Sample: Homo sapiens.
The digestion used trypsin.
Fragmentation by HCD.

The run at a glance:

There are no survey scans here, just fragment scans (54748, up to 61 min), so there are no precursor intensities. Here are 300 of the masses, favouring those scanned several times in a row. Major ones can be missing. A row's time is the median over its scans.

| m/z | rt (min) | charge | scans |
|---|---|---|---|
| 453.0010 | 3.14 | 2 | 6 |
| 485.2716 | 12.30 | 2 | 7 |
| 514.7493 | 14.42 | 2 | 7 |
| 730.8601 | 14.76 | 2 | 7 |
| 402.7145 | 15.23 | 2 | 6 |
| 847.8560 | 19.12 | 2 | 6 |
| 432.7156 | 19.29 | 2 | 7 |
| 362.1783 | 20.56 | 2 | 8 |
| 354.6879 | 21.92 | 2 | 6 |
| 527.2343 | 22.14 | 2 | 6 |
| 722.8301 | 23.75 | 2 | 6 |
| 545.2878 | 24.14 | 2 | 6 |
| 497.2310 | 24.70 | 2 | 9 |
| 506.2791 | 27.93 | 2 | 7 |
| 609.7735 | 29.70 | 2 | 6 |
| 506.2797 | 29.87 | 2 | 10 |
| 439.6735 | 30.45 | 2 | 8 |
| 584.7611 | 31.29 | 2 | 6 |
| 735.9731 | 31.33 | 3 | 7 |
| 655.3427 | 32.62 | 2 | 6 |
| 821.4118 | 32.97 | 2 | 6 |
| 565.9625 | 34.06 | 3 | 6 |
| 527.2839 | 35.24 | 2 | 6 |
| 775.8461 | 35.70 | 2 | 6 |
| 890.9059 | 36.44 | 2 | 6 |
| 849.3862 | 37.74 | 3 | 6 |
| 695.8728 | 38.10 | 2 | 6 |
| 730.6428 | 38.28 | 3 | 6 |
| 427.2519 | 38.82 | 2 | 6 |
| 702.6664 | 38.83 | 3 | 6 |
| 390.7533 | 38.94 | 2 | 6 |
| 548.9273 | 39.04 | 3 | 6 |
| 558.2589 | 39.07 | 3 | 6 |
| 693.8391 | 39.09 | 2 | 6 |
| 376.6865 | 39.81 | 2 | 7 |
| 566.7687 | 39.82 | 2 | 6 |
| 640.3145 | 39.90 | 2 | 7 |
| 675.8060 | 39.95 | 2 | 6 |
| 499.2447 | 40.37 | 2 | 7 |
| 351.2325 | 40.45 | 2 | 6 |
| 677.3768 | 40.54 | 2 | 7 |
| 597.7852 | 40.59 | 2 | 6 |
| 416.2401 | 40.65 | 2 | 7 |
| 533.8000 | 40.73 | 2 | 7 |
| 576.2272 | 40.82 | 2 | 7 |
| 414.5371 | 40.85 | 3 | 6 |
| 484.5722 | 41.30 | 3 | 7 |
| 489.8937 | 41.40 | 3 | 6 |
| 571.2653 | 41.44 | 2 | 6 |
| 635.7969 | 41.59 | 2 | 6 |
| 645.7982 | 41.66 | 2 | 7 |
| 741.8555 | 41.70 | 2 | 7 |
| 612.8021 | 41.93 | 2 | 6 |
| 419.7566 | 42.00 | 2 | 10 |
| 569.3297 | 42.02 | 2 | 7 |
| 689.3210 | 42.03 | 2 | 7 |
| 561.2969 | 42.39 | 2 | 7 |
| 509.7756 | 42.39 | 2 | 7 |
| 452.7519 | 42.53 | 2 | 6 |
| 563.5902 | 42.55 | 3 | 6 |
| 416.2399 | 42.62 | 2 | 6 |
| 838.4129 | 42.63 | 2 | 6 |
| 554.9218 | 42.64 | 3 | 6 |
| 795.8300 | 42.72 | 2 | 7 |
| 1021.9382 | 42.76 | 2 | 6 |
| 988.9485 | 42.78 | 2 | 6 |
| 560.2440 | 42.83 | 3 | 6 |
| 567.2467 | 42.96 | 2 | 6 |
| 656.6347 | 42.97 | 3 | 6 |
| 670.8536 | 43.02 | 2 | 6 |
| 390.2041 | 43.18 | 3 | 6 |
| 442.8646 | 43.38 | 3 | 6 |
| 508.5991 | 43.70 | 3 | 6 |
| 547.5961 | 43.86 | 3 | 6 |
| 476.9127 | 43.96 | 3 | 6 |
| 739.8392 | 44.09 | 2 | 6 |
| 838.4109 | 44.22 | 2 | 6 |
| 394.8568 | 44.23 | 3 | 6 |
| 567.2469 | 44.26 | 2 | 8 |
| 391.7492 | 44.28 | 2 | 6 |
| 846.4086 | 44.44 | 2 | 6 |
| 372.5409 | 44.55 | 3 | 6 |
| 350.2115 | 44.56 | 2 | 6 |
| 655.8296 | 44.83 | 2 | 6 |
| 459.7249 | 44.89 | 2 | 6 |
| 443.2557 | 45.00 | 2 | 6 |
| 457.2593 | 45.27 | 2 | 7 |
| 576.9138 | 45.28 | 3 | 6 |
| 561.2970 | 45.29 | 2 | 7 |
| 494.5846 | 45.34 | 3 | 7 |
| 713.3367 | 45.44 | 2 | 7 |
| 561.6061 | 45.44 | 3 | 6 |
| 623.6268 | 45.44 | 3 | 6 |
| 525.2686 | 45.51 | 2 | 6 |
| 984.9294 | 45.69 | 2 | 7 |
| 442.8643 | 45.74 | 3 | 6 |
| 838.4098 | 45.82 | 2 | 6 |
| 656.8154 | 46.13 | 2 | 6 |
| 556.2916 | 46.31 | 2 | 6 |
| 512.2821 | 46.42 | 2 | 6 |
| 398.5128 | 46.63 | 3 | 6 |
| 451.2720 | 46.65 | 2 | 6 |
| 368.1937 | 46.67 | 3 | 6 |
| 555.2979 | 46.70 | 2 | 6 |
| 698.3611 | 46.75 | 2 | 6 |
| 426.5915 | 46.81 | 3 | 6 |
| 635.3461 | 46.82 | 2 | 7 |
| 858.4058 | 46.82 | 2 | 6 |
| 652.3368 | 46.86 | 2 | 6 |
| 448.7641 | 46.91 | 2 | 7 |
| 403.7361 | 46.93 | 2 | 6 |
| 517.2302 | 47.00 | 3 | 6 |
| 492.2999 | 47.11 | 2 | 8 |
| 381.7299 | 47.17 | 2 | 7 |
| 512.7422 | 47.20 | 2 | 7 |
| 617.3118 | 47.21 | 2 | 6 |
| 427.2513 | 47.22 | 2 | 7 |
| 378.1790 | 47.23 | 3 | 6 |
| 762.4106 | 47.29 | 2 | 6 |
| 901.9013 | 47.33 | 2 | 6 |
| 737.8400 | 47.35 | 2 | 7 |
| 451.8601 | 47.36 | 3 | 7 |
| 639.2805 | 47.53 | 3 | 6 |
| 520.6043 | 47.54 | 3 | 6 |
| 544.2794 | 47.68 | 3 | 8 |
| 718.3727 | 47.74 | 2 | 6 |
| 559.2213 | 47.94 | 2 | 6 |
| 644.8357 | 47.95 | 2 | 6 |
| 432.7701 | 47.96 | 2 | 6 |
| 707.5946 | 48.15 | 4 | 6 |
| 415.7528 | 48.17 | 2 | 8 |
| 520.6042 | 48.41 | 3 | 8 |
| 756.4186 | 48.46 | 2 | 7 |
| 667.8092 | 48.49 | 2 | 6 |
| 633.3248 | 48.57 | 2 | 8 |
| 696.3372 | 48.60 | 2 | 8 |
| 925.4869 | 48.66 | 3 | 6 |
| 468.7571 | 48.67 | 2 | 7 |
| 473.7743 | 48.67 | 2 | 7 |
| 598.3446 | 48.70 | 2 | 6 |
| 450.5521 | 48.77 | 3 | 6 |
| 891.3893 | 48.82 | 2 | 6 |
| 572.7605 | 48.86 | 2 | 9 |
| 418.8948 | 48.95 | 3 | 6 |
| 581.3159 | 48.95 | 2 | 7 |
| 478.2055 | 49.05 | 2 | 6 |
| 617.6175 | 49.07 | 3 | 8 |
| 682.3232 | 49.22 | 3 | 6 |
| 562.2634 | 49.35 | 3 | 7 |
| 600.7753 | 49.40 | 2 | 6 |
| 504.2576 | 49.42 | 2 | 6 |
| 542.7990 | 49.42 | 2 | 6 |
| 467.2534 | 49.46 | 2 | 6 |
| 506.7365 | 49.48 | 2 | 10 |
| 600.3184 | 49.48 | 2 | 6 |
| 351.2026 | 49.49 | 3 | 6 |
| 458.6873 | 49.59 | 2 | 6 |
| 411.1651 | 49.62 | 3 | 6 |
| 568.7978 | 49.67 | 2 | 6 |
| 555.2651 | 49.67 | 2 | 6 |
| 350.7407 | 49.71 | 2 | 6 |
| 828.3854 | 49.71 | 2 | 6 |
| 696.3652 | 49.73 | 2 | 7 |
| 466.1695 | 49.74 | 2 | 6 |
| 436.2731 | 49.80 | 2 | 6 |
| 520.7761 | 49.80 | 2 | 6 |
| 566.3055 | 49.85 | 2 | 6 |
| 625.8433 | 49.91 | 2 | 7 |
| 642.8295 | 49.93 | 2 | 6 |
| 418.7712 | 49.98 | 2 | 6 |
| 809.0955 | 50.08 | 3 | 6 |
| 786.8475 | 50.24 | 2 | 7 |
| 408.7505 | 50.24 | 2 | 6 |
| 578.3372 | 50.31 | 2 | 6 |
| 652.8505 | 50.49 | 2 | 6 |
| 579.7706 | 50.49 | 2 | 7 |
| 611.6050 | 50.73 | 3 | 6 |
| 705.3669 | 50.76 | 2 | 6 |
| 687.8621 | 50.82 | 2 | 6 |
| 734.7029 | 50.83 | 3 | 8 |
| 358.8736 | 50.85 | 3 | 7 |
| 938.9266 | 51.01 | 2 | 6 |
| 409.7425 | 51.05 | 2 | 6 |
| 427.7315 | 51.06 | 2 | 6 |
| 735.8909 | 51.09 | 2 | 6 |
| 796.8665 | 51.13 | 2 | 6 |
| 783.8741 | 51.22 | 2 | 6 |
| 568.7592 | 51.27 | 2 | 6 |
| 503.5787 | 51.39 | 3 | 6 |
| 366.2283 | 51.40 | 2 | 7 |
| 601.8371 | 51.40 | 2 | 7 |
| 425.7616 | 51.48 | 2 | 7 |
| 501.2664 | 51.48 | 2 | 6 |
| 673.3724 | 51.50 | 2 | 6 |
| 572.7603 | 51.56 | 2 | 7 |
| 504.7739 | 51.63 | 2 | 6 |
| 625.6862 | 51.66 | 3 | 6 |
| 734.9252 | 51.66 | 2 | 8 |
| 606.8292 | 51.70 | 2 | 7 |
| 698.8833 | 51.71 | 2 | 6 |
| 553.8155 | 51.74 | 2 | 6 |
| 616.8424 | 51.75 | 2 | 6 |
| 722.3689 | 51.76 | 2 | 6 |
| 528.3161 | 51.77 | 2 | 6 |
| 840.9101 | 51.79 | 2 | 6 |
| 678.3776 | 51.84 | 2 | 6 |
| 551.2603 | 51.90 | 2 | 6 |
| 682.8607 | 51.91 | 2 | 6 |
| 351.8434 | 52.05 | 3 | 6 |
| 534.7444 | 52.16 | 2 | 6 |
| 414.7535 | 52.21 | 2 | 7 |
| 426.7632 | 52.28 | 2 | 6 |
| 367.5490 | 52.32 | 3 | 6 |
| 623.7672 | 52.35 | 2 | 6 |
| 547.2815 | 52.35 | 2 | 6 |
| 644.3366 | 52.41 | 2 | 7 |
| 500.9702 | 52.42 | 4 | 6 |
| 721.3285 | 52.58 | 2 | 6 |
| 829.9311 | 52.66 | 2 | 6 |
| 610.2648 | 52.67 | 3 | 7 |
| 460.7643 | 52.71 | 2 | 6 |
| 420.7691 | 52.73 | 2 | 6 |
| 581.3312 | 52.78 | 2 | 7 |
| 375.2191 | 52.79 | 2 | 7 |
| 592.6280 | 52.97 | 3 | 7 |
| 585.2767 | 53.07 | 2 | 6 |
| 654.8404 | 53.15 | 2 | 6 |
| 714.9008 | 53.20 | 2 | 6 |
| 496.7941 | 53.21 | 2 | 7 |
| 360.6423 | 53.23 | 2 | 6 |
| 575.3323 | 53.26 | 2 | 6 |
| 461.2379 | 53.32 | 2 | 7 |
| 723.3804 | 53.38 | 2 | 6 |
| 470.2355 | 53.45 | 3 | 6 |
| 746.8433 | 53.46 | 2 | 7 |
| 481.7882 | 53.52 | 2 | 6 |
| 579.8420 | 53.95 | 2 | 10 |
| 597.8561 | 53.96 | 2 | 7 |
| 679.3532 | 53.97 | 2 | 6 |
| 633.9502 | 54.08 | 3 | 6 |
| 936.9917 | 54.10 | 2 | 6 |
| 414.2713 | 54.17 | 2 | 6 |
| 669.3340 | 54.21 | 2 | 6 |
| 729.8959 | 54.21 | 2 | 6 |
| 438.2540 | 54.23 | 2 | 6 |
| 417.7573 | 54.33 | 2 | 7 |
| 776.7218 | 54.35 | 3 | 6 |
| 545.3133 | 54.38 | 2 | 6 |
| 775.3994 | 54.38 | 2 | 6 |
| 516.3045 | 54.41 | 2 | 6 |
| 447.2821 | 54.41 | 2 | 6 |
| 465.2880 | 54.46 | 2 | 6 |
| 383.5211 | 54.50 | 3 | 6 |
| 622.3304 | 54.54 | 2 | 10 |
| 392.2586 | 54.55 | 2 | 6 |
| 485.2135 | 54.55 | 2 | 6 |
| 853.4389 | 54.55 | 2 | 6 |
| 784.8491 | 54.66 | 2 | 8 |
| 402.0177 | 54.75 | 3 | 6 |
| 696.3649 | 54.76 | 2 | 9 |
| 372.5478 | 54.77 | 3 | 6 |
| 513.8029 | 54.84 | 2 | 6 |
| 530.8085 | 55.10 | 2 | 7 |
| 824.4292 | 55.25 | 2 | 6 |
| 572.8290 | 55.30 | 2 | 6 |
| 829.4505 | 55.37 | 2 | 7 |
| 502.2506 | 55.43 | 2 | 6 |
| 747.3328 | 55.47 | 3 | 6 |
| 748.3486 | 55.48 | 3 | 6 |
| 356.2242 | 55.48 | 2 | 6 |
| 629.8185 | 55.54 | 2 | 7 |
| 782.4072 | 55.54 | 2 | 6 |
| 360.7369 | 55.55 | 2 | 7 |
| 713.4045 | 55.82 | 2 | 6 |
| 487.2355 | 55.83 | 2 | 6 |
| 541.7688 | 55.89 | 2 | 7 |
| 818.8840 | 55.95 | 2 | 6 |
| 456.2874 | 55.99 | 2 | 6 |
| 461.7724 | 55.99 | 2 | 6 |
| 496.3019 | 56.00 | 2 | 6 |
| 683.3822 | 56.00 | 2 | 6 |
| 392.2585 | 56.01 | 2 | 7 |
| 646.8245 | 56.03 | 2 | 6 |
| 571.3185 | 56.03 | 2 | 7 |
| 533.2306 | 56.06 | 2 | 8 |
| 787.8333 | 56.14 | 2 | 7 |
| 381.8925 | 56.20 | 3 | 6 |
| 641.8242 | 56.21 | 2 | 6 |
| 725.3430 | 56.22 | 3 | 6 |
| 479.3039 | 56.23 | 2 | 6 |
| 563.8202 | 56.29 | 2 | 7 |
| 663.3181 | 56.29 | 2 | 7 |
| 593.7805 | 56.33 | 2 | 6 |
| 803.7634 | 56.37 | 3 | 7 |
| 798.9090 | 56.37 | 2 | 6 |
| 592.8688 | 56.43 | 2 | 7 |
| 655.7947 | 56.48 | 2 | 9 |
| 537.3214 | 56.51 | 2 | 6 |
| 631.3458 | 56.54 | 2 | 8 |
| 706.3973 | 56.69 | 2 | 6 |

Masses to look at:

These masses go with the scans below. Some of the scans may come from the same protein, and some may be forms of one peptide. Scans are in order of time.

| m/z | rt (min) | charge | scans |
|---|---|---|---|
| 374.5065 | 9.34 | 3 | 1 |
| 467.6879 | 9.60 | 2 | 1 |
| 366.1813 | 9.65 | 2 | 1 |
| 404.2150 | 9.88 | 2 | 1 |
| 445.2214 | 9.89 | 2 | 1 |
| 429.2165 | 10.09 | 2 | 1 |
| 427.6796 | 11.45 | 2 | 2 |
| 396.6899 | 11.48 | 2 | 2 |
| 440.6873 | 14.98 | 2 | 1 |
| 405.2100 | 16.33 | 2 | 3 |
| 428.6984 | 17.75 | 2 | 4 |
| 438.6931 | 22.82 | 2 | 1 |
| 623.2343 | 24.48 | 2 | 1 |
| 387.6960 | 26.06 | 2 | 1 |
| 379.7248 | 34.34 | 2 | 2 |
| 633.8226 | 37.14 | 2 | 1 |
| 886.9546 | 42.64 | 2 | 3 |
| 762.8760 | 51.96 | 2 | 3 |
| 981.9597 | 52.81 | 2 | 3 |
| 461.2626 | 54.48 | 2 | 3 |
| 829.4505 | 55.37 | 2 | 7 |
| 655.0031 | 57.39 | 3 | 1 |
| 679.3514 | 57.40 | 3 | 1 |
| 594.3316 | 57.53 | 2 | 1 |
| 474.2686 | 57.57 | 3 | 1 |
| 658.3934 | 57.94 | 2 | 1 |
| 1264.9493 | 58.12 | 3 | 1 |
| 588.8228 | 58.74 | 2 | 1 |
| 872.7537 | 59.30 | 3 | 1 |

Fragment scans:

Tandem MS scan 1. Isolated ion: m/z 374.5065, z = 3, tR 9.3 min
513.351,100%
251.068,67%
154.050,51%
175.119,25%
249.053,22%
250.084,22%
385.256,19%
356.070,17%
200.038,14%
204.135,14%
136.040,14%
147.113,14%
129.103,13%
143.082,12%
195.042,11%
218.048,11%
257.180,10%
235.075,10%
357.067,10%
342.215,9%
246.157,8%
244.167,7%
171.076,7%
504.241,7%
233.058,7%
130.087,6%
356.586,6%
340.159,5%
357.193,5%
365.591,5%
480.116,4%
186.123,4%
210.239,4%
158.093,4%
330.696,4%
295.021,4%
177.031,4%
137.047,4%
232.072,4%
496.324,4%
Assignment: KDSASEEEAR (highly likely)
Ion assignments:
mz,ion
158.093,y1-NH3
175.119,y1
246.157,y2
357.193,y3-H2O
504.241,y4

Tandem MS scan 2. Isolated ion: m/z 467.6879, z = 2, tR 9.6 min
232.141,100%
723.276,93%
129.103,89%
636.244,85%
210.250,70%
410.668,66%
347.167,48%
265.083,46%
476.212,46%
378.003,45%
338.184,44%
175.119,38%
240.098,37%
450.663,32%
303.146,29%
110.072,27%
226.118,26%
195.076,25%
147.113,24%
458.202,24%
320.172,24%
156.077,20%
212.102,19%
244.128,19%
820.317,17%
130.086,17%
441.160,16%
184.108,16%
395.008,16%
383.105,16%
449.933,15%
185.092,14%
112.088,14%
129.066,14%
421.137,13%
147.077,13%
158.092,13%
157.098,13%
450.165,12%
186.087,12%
Assignment: NPSC[Carbamidomethyl]EDGR (almost certain)
Ion assignments:
mz,ion
112.088,imm R-NH3
157.098,internal PS-CO
158.092,y1-NH3
175.119,y1
184.108,a2
185.092,internal PS
195.076,b2-NH3
212.102,b2
232.141,y2
347.167,y3
410.668,y7++
441.160,b4-H2O
458.202,y4-H2O
476.212,y4
636.244,y5
723.276,y6
820.317,y7

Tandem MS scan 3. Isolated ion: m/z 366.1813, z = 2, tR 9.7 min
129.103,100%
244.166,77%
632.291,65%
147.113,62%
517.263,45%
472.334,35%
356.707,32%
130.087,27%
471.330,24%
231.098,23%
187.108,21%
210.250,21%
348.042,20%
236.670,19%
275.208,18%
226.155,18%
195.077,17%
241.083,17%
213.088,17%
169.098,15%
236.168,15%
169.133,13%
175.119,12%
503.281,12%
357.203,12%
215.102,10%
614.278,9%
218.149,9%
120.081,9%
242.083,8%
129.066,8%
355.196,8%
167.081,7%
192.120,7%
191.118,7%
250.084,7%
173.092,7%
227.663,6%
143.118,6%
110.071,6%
Assignment: VDGSEPK (highly likely)
Ion assignments:
mz,ion
129.103,y1-H2O
130.087,y1-NH3
147.113,y1
187.108,a2
215.102,b2
226.155,y2-H2O
244.166,y2
355.196,y3-H2O
517.263,y5
614.278,y6-H2O
632.291,y6

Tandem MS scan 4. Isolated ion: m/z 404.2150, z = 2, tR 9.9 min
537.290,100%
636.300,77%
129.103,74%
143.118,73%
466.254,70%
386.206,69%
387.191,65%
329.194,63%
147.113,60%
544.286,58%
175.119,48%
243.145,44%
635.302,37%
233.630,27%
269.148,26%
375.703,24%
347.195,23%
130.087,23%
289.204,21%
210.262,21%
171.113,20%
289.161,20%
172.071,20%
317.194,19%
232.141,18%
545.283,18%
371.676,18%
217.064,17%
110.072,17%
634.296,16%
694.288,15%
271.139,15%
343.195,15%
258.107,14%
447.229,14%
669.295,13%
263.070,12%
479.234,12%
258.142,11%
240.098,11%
Assignment: GGGVAHGPR (almost certain)
Ion assignments:
mz,ion
110.072,imm H
172.071,b3
175.119,y1
233.630,y4++
243.145,a4
269.148,y5++
271.139,b4
329.194,y3
347.195,y7++
375.703,y8++
466.254,y4
479.234,b6
537.290,y5

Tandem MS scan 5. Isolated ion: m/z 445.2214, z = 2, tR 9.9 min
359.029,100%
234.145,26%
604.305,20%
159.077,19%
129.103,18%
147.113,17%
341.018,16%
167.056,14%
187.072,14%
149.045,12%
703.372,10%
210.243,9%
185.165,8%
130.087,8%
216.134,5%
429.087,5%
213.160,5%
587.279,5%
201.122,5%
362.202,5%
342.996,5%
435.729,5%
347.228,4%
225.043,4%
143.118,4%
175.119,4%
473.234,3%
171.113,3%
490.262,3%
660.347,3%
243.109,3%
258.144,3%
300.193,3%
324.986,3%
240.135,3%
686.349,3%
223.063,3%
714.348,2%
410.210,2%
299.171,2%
Assignment: DAVNQNTK (almost certain)
Ion assignments:
mz,ion
129.103,y1-H2O
130.087,y1-NH3
147.113,y1
159.077,a2
187.072,b2
258.144,a3
362.202,y3
473.234,y4-NH3
490.262,y4
587.279,y5-NH3
604.305,y5
686.349,y6-NH3
703.372,y6

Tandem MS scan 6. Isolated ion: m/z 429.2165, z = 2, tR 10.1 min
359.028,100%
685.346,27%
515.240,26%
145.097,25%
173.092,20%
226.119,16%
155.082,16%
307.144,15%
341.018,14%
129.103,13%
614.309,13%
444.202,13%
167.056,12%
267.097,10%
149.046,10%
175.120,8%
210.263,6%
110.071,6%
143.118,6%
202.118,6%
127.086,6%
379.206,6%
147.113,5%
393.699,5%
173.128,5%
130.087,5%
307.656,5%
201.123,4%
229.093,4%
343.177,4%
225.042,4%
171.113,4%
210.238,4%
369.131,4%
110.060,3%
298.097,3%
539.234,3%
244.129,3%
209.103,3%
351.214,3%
Assignment: ATAVAHC[Carbamidomethyl]K (highly likely)
Ion assignments:
mz,ion
110.071,imm H
129.103,y1-H2O
130.087,y1-NH3
143.118,internal AV-CO
145.097,a2
147.113,y1
155.082,b2-H2O
171.113,internal AV
173.092,b2
209.103,internal AH
226.119,b3-H2O
244.129,b3
298.097,internal HC[Carbamidomethyl]
307.144,y2
307.656,y5++
343.177,y6++
369.131,internal AHC[Carbamidomethyl]
379.206,internal AVAH
393.699,y7++
444.202,y3
515.240,y4
614.309,y5
685.346,y6

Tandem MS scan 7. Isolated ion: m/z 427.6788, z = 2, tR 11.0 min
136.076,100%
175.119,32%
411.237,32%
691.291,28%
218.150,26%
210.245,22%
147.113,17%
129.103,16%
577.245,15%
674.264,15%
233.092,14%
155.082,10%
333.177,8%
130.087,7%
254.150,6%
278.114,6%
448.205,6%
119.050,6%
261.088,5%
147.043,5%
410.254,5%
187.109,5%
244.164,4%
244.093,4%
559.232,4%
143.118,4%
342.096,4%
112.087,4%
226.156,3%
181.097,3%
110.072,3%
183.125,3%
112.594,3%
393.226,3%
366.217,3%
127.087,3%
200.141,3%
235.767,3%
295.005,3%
Assignment: YNEDDAK (almost certain)
Ion assignments:
mz,ion
129.103,y1-H2O
130.087,y1-NH3
136.076,imm Y
147.113,y1
200.141,y2-H2O
218.150,y2
244.093,internal NE
261.088,b2-NH3
278.114,b2
333.177,y3
448.205,y4
559.232,y5-H2O
577.245,y5
674.264,y6-NH3
691.291,y6

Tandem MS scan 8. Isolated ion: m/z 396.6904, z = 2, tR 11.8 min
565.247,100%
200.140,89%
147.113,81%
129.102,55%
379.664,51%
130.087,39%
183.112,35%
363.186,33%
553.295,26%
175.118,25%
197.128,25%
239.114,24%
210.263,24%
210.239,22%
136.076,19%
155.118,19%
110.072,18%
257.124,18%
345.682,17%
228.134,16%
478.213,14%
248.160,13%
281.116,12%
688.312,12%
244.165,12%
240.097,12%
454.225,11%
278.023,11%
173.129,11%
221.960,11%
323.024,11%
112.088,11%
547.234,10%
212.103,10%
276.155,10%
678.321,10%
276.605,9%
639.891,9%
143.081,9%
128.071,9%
Assignment: NLSDSEK (almost certain)
Ion assignments:
mz,ion
129.102,y1-H2O
130.087,y1-NH3
147.113,y1
200.140,a2
228.134,b2
276.155,y2
363.186,y3
478.213,y4
547.234,y5-H2O
565.247,y5
678.321,y6

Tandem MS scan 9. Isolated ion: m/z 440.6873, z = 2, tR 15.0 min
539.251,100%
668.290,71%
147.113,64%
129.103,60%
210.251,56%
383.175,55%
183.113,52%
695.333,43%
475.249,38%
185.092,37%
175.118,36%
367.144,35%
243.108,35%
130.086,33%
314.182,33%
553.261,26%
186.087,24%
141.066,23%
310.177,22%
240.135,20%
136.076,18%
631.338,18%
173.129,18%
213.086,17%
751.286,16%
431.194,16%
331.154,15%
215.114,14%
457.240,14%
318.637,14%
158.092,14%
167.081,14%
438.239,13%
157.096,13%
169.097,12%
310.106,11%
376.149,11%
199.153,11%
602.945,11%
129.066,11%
Assignment: DPDDQYK (almost certain)
Ion assignments:
mz,ion
129.103,y1-H2O
130.086,y1-NH3
136.076,imm Y
147.113,y1
185.092,a2
213.086,b2
310.106,b3-H2O
310.177,y2
383.175,y6++
438.239,y3
553.261,y4
668.290,y5

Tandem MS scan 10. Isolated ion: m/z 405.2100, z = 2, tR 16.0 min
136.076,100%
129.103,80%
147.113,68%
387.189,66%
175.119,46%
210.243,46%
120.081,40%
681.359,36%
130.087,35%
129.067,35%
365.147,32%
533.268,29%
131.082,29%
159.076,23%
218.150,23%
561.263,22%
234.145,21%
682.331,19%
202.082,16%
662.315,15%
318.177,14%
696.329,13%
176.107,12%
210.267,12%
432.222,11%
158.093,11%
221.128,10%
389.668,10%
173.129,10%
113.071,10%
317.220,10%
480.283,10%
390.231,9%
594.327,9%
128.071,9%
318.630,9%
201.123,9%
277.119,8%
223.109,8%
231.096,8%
Assignment: GASNYVAK (highly likely)
Ion assignments:
mz,ion
129.067,b2
129.103,y1-H2O
130.087,y1-NH3
136.076,imm Y
147.113,y1
201.123,y2-NH3
218.150,y2
317.220,y3
365.147,internal SNY
480.283,y4
594.327,y5
681.359,y6

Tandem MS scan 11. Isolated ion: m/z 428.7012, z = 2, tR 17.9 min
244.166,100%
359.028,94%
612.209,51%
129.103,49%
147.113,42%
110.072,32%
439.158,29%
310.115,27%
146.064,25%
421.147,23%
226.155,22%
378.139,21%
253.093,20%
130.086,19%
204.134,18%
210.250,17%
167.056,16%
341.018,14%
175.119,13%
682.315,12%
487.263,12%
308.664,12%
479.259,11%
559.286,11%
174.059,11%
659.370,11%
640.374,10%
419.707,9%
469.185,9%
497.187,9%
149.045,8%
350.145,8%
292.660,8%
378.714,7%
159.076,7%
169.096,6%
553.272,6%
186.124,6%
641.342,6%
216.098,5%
Assignment: [Gln->pyro-Glu]-QEHFQGK (almost certain)
Ion assignments:
mz,ion
110.072,imm H
129.103,y1-H2O
130.086,y1-NH3
147.113,y1
186.124,y2-H2O
204.134,y2
308.664,y5++
350.145,a3
378.139,b3
479.259,y4

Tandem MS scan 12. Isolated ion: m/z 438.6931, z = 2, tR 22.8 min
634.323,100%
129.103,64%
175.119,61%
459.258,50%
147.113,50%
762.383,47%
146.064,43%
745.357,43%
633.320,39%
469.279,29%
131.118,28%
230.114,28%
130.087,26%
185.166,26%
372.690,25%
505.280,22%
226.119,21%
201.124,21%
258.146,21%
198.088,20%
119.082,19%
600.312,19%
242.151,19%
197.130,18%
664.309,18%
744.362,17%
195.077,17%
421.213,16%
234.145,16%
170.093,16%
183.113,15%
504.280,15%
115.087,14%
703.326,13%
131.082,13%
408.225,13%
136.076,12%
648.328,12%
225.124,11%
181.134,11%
Assignment: [Acetyl]-MEDPQSK (almost certain)
Ion assignments:
mz,ion
129.103,y1-H2O
130.087,y1-NH3
146.064,a1
147.113,y1
234.145,y2
459.258,y4
703.326,y6

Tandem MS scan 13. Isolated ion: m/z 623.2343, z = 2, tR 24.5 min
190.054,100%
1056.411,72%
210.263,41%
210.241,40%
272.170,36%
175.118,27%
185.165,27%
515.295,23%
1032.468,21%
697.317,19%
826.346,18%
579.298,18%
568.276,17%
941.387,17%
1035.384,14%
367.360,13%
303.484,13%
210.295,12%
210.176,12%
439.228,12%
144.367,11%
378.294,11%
Assignment: [Acetyl]-M[Oxidation]DDEEETYR (almost certain)
Ion assignments:
mz,ion
175.118,y1
190.054,b1
439.228,y3
568.276,y4
697.317,y5
826.346,y6
941.387,y7
1056.411,y8

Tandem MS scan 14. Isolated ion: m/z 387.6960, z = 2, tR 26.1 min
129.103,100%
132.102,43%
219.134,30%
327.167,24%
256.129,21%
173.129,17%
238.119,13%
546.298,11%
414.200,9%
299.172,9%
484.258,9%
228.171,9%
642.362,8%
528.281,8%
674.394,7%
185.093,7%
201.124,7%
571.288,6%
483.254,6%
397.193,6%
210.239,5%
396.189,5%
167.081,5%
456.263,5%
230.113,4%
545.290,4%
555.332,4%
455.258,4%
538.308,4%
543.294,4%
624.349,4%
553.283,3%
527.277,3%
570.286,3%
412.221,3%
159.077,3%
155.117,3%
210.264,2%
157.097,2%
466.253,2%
Assignment: KPGEAC[Carbamidomethyl]L (highly likely)
Ion assignments:
mz,ion
132.102,y1
412.221,b4
455.258,a5
483.254,b5

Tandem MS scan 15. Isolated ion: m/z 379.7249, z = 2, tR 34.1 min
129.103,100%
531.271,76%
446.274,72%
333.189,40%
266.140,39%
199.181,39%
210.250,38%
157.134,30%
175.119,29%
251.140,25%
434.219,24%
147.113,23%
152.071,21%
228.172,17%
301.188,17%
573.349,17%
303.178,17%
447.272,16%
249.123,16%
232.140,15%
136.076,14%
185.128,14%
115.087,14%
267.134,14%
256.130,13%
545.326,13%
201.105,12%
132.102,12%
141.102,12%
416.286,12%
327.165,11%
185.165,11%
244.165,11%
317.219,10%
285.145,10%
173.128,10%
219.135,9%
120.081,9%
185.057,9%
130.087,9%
Assignment: ILPMAGR isolated at M+1 (almost certain)
Ion assignments:
mz,ion
175.119,y1
199.181,a2
232.140,y2
266.140,y5++
303.178,y3
434.219,y4
531.271,y5

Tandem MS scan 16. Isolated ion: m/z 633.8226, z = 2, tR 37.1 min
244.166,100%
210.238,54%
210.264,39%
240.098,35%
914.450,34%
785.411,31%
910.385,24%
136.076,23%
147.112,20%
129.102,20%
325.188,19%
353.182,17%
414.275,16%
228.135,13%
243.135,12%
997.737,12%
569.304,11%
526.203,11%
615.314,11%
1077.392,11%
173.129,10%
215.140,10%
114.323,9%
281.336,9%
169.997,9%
Assignment: [Gln->pyro-Glu]-QQIEDQQGLPK (almost certain)
Ion assignments:
mz,ion
129.102,y1-H2O
147.112,y1
215.140,internal IE-CO
240.098,b2
243.135,internal IE
244.166,y2
325.188,a3
353.182,b3
414.275,y4
569.304,y10-H2O++
785.411,y7
910.385,b8
914.450,y8

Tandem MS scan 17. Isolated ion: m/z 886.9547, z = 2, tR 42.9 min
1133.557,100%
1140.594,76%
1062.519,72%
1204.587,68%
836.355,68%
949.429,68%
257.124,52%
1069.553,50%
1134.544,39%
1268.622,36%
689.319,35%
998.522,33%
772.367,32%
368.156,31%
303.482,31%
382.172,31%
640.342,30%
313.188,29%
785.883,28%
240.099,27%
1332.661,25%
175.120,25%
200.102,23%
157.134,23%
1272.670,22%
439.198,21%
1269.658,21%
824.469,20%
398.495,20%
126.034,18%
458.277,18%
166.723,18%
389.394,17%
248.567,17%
Assignment: LAQQQAALLM[Oxidation]QQEER (almost certain)
Ion assignments:
mz,ion
157.134,a2
175.120,y1
200.102,internal AQ
257.124,internal QQ
313.188,b3
640.342,b6
689.319,y5
785.883,y13-H2O++
824.469,b8
836.355,y6
949.429,y7
998.522,y8-CH4SO
1062.519,y8
1133.557,y9
1140.594,y10-CH4SO
1204.587,y10
1332.661,y11

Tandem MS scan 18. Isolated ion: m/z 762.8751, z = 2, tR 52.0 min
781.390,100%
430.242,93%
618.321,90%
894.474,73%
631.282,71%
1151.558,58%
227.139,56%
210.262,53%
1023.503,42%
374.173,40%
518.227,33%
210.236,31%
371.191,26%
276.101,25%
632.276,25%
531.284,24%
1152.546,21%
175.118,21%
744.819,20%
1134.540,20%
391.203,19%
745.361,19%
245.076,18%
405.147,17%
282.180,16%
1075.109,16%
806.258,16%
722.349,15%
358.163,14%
Assignment: [Acetyl]-ALM[Oxidation]QELYSTPASR (almost certain)
Ion assignments:
mz,ion
175.118,y1
227.139,b2
276.101,internal M[Oxidation]Q
371.191,internal QEL
374.173,b3
391.203,y7++
405.147,internal M[Oxidation]QE
430.242,y4
518.227,internal LM[Oxidation]QE
531.284,y5
618.321,y6
631.282,b5
781.390,y7
894.474,y8
1023.503,y9
1134.540,y10-NH3
1151.558,y10

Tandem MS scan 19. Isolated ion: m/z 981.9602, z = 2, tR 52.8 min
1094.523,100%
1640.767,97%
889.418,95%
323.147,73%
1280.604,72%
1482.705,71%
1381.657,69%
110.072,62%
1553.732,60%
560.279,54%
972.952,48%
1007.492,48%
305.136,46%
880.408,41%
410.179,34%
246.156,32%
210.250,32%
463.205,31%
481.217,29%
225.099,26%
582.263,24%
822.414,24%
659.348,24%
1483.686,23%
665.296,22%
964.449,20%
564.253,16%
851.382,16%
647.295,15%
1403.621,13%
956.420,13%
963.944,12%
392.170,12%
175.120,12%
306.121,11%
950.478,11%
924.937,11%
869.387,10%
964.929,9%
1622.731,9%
Assignment: NAHSATTWSGQYVGGAEAR (almost certain)
Ion assignments:
mz,ion
110.072,imm H
175.120,y1
225.099,internal HS
246.156,y2
305.136,b3-H2O
306.121,b3-NH3
323.147,b3
392.170,b4-H2O
410.179,b4
463.205,b5-H2O
481.217,b5
560.279,y6
564.253,b6-H2O
582.263,b6
659.348,y7
665.296,b7-H2O
822.414,y8
851.382,b8-H2O
869.387,b8
880.408,y17-H2O++
889.418,y17++
924.937,y18++
950.478,y9
956.420,b9
972.952,p-H2O++
1007.492,y10
1094.523,y11
1280.604,y12
1381.657,y13
1482.705,y14
1553.732,y15
1640.767,y16

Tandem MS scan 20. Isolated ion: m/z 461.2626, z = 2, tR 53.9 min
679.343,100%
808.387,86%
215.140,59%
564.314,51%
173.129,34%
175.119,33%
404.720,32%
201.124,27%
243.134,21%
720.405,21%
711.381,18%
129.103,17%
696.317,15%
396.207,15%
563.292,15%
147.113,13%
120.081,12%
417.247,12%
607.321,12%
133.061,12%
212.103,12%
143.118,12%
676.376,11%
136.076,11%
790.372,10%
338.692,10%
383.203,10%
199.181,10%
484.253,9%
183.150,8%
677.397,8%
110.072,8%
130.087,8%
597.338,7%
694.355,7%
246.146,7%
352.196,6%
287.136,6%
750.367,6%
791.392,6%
Assignment: LPNLTHLN (almost certain)
Ion assignments:
mz,ion
110.072,imm H
133.061,y1
183.150,a2
246.146,y2
338.692,b6++
352.196,internal LTH
383.203,y3
396.207,y7-NH3++
404.720,y7++
484.253,y4
563.292,internal PNLTH
597.338,y5
676.376,b6
694.355,y6-NH3
711.381,y6

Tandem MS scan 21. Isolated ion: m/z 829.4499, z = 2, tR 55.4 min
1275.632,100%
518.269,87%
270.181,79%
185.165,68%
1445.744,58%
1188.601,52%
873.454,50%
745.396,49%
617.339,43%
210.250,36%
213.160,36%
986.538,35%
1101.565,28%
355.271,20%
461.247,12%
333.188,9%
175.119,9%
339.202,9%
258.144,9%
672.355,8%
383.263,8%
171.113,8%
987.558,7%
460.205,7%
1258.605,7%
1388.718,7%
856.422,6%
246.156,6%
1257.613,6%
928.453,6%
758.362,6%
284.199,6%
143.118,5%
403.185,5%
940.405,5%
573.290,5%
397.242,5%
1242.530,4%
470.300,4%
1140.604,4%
Assignment: VIGLSSDLQQVGGASAR (almost certain)
Ion assignments:
mz,ion
143.118,internal IG-CO
171.113,internal IG
175.119,y1
185.165,a2
213.160,b2
246.156,y2
258.144,internal GLS
270.181,b3
284.199,internal IGL
333.188,y3
355.271,a4
383.263,b4
403.185,internal LSSD
461.247,y5
470.300,b5
518.269,y6
617.339,y7
672.355,b7
745.396,y8
856.422,y9-NH3
873.454,y9
986.538,y10
1101.565,y11
1188.601,y12
1257.613,y13-H2O
1258.605,y13-NH3
1275.632,y13
1388.718,y14
1445.744,y15

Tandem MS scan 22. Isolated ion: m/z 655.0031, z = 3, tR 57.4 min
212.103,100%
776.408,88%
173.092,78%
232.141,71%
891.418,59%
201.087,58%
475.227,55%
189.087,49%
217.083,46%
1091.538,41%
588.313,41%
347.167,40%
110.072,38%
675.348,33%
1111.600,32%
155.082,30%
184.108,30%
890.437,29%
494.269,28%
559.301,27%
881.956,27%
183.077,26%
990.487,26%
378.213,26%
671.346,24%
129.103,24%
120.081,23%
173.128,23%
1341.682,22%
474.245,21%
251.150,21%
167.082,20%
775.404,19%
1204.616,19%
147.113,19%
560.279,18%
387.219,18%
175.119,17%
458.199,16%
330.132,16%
Assignment: EAPNPIHLTVDTSLQN[Deamidated]GR (highly likely)
Ion assignments:
mz,ion
110.072,imm H
173.092,a2
175.119,y1
183.077,b2-H2O
184.108,internal PN-CO
189.087,internal TS
201.087,b2
212.103,internal PN
217.083,internal DT
232.141,y2
251.150,internal IH
347.167,y3
458.199,y4-NH3
475.227,y4
559.301,internal PNPIH
588.313,y5
671.346,y12++
675.348,y6
776.408,y14++
881.956,y16++
891.418,y8
990.487,y9
1091.538,y10
1204.616,y11
1341.682,y12

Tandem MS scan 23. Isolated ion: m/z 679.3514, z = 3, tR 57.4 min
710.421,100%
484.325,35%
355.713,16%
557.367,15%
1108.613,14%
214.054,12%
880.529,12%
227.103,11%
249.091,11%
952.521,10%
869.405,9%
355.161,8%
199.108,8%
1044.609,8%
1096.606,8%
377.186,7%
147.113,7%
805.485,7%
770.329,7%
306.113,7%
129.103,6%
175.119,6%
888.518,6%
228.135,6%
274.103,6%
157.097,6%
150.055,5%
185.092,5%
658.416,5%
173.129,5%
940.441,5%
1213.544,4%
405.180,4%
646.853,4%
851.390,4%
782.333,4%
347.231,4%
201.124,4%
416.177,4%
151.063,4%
Assignment: ATENPEQVASEGLPEPVLR (almost certain)
Ion assignments:
mz,ion
175.119,y1
199.108,internal PE-CO
227.103,internal PE
228.135,internal QV
274.103,internal SEG
355.161,internal PEQ
355.713,y6++
416.177,b4
484.325,y4
710.421,y6
770.329,b7
805.485,y7-H2O
851.390,b8-H2O
869.405,b8
880.529,y8
940.441,b9
1096.606,y10
1213.544,b12
Looks chimeric with: TM[Oxidation]GVM[Oxidation]FTPLTVK (2+, m/z 678.85): y1 147.113, b2 249.091, b3 306.113, y3 347.231, b4 405.180, y5 557.367, y6 658.416, y8 952.521, y10 1108.613

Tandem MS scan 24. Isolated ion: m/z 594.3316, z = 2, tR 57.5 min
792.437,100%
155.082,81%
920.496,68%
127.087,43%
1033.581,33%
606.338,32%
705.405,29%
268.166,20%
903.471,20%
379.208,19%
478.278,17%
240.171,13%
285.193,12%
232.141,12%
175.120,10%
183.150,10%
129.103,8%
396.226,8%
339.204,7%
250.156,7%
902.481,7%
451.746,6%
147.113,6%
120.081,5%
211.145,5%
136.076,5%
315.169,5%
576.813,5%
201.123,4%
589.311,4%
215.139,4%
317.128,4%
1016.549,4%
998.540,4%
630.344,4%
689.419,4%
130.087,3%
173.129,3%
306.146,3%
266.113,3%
Assignment: GPLQSVQVFGR (almost certain)
Ion assignments:
mz,ion
120.081,imm F
127.087,a2
155.082,b2
175.120,y1
183.150,internal PL-CO
211.145,internal PL
232.141,y2
240.171,a3
250.156,b3-H2O
268.166,b3
315.169,internal QSV
339.204,internal PLQ
379.208,y3
396.226,b4
451.746,y8-H2O++
478.278,y4
589.311,y5-NH3
606.338,y5
705.405,y6
792.437,y7
902.481,y8-H2O
903.471,y8-NH3
920.496,y8
1016.549,y9-NH3
1033.581,y9

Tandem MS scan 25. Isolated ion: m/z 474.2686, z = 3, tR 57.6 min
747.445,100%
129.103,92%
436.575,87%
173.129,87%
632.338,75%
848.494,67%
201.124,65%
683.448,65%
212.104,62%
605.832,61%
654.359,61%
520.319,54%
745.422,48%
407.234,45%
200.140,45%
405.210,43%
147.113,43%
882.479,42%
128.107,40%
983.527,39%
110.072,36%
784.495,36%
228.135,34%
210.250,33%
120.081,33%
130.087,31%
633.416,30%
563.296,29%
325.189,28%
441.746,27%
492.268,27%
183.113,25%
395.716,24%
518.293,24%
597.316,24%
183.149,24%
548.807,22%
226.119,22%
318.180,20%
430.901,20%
Relative to scan 20, the neutral mass is about 499.27 Da heavier. Moved by the same mass, divided by the ion's charge: that scan's y1 to 632.338 (y6 here), y2 to 745.422 (y7 here), y3 to 882.479 (y8 here), y4 to 983.527 (y9 here), y7++ to 654.359 (y12++ here).
Assignment: LPNLTHLNLSGNK (almost certain)
Ion assignments:
mz,ion
110.072,imm H
129.103,y1-H2O
130.087,y1-NH3
147.113,y1
183.149,a2
318.180,y3
325.189,b3
405.210,y4
436.575,y12+++
441.746,y8++
492.268,y9++
518.293,y5
548.807,y10++
563.296,internal PNLTH
597.316,y11-NH3++
605.832,y11++
632.338,y6
654.359,y12++
745.422,y7
882.479,y8
983.527,y9

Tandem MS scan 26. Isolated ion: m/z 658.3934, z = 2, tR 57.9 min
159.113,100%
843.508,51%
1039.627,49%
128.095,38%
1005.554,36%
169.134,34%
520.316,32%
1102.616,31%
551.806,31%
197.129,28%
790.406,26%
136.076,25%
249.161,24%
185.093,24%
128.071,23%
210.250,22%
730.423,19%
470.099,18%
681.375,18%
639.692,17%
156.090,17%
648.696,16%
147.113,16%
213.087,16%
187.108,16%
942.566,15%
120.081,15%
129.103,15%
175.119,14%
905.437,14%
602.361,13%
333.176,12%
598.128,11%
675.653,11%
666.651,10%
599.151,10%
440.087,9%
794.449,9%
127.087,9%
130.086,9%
Assignment: LYPVLQQSLVR (almost certain)
Ion assignments:
mz,ion
136.076,imm Y
175.119,y1
249.161,a2
520.316,y9++
602.361,y5
730.423,y6
843.508,y7
942.566,y8
1039.627,y9

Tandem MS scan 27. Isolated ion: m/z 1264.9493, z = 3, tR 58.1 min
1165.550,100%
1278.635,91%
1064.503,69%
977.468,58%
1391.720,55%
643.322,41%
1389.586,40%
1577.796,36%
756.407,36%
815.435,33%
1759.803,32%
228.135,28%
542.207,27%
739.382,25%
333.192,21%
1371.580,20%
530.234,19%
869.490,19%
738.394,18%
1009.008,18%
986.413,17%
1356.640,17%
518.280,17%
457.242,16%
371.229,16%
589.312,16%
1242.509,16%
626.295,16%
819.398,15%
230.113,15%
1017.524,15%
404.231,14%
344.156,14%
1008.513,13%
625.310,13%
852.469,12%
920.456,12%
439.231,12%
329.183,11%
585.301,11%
Assignment: HSATTWSGQYVGGAEARINTQWLLTSGTTEANAWK (highly likely)
Ion assignments:
mz,ion
228.135,internal IN
230.113,internal TQ
329.183,internal INT
333.192,y2
344.156,internal NTQ
404.231,y3
457.242,internal INTQ
518.280,y4
530.234,internal NTQW
589.312,y5
819.398,y7
920.456,y8
977.468,y9
1008.513,y18-H2O++
1009.008,y18-NH3++
1017.524,y18++
1064.503,y10
1165.550,y11
1278.635,y12
1391.720,y13
1577.796,y14
1759.803,b17

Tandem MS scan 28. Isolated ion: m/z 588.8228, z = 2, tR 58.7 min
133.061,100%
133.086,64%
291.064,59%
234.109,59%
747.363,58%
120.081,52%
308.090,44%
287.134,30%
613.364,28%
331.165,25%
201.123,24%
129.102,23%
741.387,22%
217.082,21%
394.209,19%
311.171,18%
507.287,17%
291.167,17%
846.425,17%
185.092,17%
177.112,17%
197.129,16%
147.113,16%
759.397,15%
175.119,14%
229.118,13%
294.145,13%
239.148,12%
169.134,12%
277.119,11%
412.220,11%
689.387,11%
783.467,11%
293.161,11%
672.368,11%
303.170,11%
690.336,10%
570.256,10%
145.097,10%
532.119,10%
Assignment: NPVTIFSLATN (almost certain)
Ion assignments:
mz,ion
120.081,imm F
133.061,y1
169.134,internal PV-CO
197.129,internal PV
201.123,internal VT
217.082,y2-NH3
234.109,y2
287.134,y3-H2O
293.161,b3-H2O
294.145,b3-NH3
311.171,b3
394.209,b4-H2O
412.220,b4
507.287,b5-H2O
672.368,b6
741.387,b7-H2O
759.397,b7

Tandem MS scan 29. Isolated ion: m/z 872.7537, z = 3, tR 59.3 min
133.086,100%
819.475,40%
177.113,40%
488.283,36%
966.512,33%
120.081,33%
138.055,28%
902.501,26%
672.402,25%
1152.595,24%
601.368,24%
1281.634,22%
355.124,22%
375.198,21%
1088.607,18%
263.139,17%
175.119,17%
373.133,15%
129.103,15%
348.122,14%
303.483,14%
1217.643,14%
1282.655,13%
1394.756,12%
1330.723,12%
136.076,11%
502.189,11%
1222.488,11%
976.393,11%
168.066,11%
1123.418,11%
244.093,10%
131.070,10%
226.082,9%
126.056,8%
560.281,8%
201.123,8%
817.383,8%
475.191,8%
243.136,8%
Assignment: ENEFQGAEAM[Oxidation]VLESVM[Oxidation]FAILAER (almost certain)
Ion assignments:
mz,ion
120.081,imm F
175.119,y1
226.082,b2-H2O
243.136,internal LE
244.093,b2
348.122,internal EAM[Oxidation]
355.124,b3-H2O
373.133,b3
375.198,y3
488.283,y4
502.189,b4-H2O
601.368,y5
672.402,y6
819.475,y7
902.501,y8-CH4SO
966.512,y8
976.393,b9
1088.607,y10-CH4SO
1123.418,b10
1152.595,y10
1217.643,y11-CH4SO
1222.488,b11
1281.634,y11
1394.756,y12

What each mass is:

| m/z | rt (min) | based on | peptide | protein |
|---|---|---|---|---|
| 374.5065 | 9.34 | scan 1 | KDSASEEEAR | LYAR |
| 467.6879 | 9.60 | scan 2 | NPSC[Carbamidomethyl]EDGR | MEPCE |
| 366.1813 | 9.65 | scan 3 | VDGSEPK | KARS1 |
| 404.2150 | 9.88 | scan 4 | GGGVAHGPR | MRPL4 |
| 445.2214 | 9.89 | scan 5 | DAVNQNTK | EEF2K |
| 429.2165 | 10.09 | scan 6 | ATAVAHC[Carbamidomethyl]K | RPS16 |
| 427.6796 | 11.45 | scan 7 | YNEDDAK | ARIH1 |
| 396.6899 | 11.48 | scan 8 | NLSDSEK | TFAM |
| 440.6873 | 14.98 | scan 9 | DPDDQYK | LSM7 |
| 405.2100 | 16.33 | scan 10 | GASNYVAK | EEF2K |
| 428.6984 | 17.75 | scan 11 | [Gln->pyro-Glu]-QEHFQGK | OASL |
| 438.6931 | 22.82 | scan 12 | [Acetyl]-MEDPQSK | ERI1 |
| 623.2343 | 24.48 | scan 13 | [Acetyl]-M[Oxidation]DDEEETYR | POLR2E |
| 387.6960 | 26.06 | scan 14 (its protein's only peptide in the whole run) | KPGEAC[Carbamidomethyl]L | DISC1 (rests on one peptide) |
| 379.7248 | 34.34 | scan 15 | ILPMAGR isolated at M+1 | LEO1 |
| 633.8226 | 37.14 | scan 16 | [Gln->pyro-Glu]-QQIEDQQGLPK | OASL |
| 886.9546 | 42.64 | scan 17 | LAQQQAALLM[Oxidation]QQEER | SF3B2 |
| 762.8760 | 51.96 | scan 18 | [Acetyl]-ALM[Oxidation]QELYSTPASR | OASL |
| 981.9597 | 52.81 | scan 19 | NAHSATTWSGQYVGGAEAR | Streptavidin (P22629) of Streptomyces avidinii, a contaminant |
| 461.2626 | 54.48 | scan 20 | LPNLTHLN | ANP32B |
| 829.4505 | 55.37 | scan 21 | VIGLSSDLQQVGGASAR | EIF3F |
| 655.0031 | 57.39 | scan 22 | EAPNPIHLTVDTSLQN[Deamidated]GR | EIF3F |
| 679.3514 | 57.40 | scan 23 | ATENPEQVASEGLPEPVLR | MRPL4 |
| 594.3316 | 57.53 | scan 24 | GPLQSVQVFGR | RPS16 |
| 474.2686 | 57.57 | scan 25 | LPNLTHLNLSGNK | ANP32B |
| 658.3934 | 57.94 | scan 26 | LYPVLQQSLVR | EXOSC6 |
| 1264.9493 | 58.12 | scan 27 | HSATTWSGQYVGGAEARINTQWLLTSGTTEANAWK | Streptavidin (P22629) of Streptomyces avidinii, a contaminant |
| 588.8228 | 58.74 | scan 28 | NPVTIFSLATN | SSBP1 |
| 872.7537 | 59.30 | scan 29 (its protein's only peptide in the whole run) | ENEFQGAEAM[Oxidation]VLESVM[Oxidation]FAILAER | CHKA (rests on one peptide) |

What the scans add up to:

- Scans 4 and 23: 2 peptides of Large ribosomal subunit protein uL4m (MRPL4, Q9BYD3). These scans cover residues 31-49 and 148-156 of its 311 residues.
- Scans 5 and 10: 2 peptides of Eukaryotic elongation factor 2 kinase (EEF2K, O00418). These scans cover residues 163-170 and 334-341 of its 725 residues.
- Scans 6 and 24: 2 peptides of Small ribosomal subunit protein uS9 (RPS16, P62249). These scans cover residues 5-15 and 19-26 of its 146 residues.
- Scans 11, 16 and 18: 3 peptides of 2'-5'-oligoadenylate synthase-like protein (OASL, Q15646). These scans cover residues 2-14, 46-52 and 461-471 of its 514 residues.
- Scans 19 and 27: 2 peptides of Streptavidin (P22629, Streptomyces avidinii), a common contaminant. These scans cover residues 109-145 of its 183 residues.
- Scans 20 and 25: 2 peptides of Acidic leucine-rich nuclear phosphoprotein 32 family member B (ANP32B, Q92688). These scans cover residues 87-99 of its 251 residues.
- Scans 21 and 22: 2 peptides of Eukaryotic translation initiation factor 3 subunit F (EIF3F, O00303). These scans cover residues 193-210 and 262-278 of its 357 residues.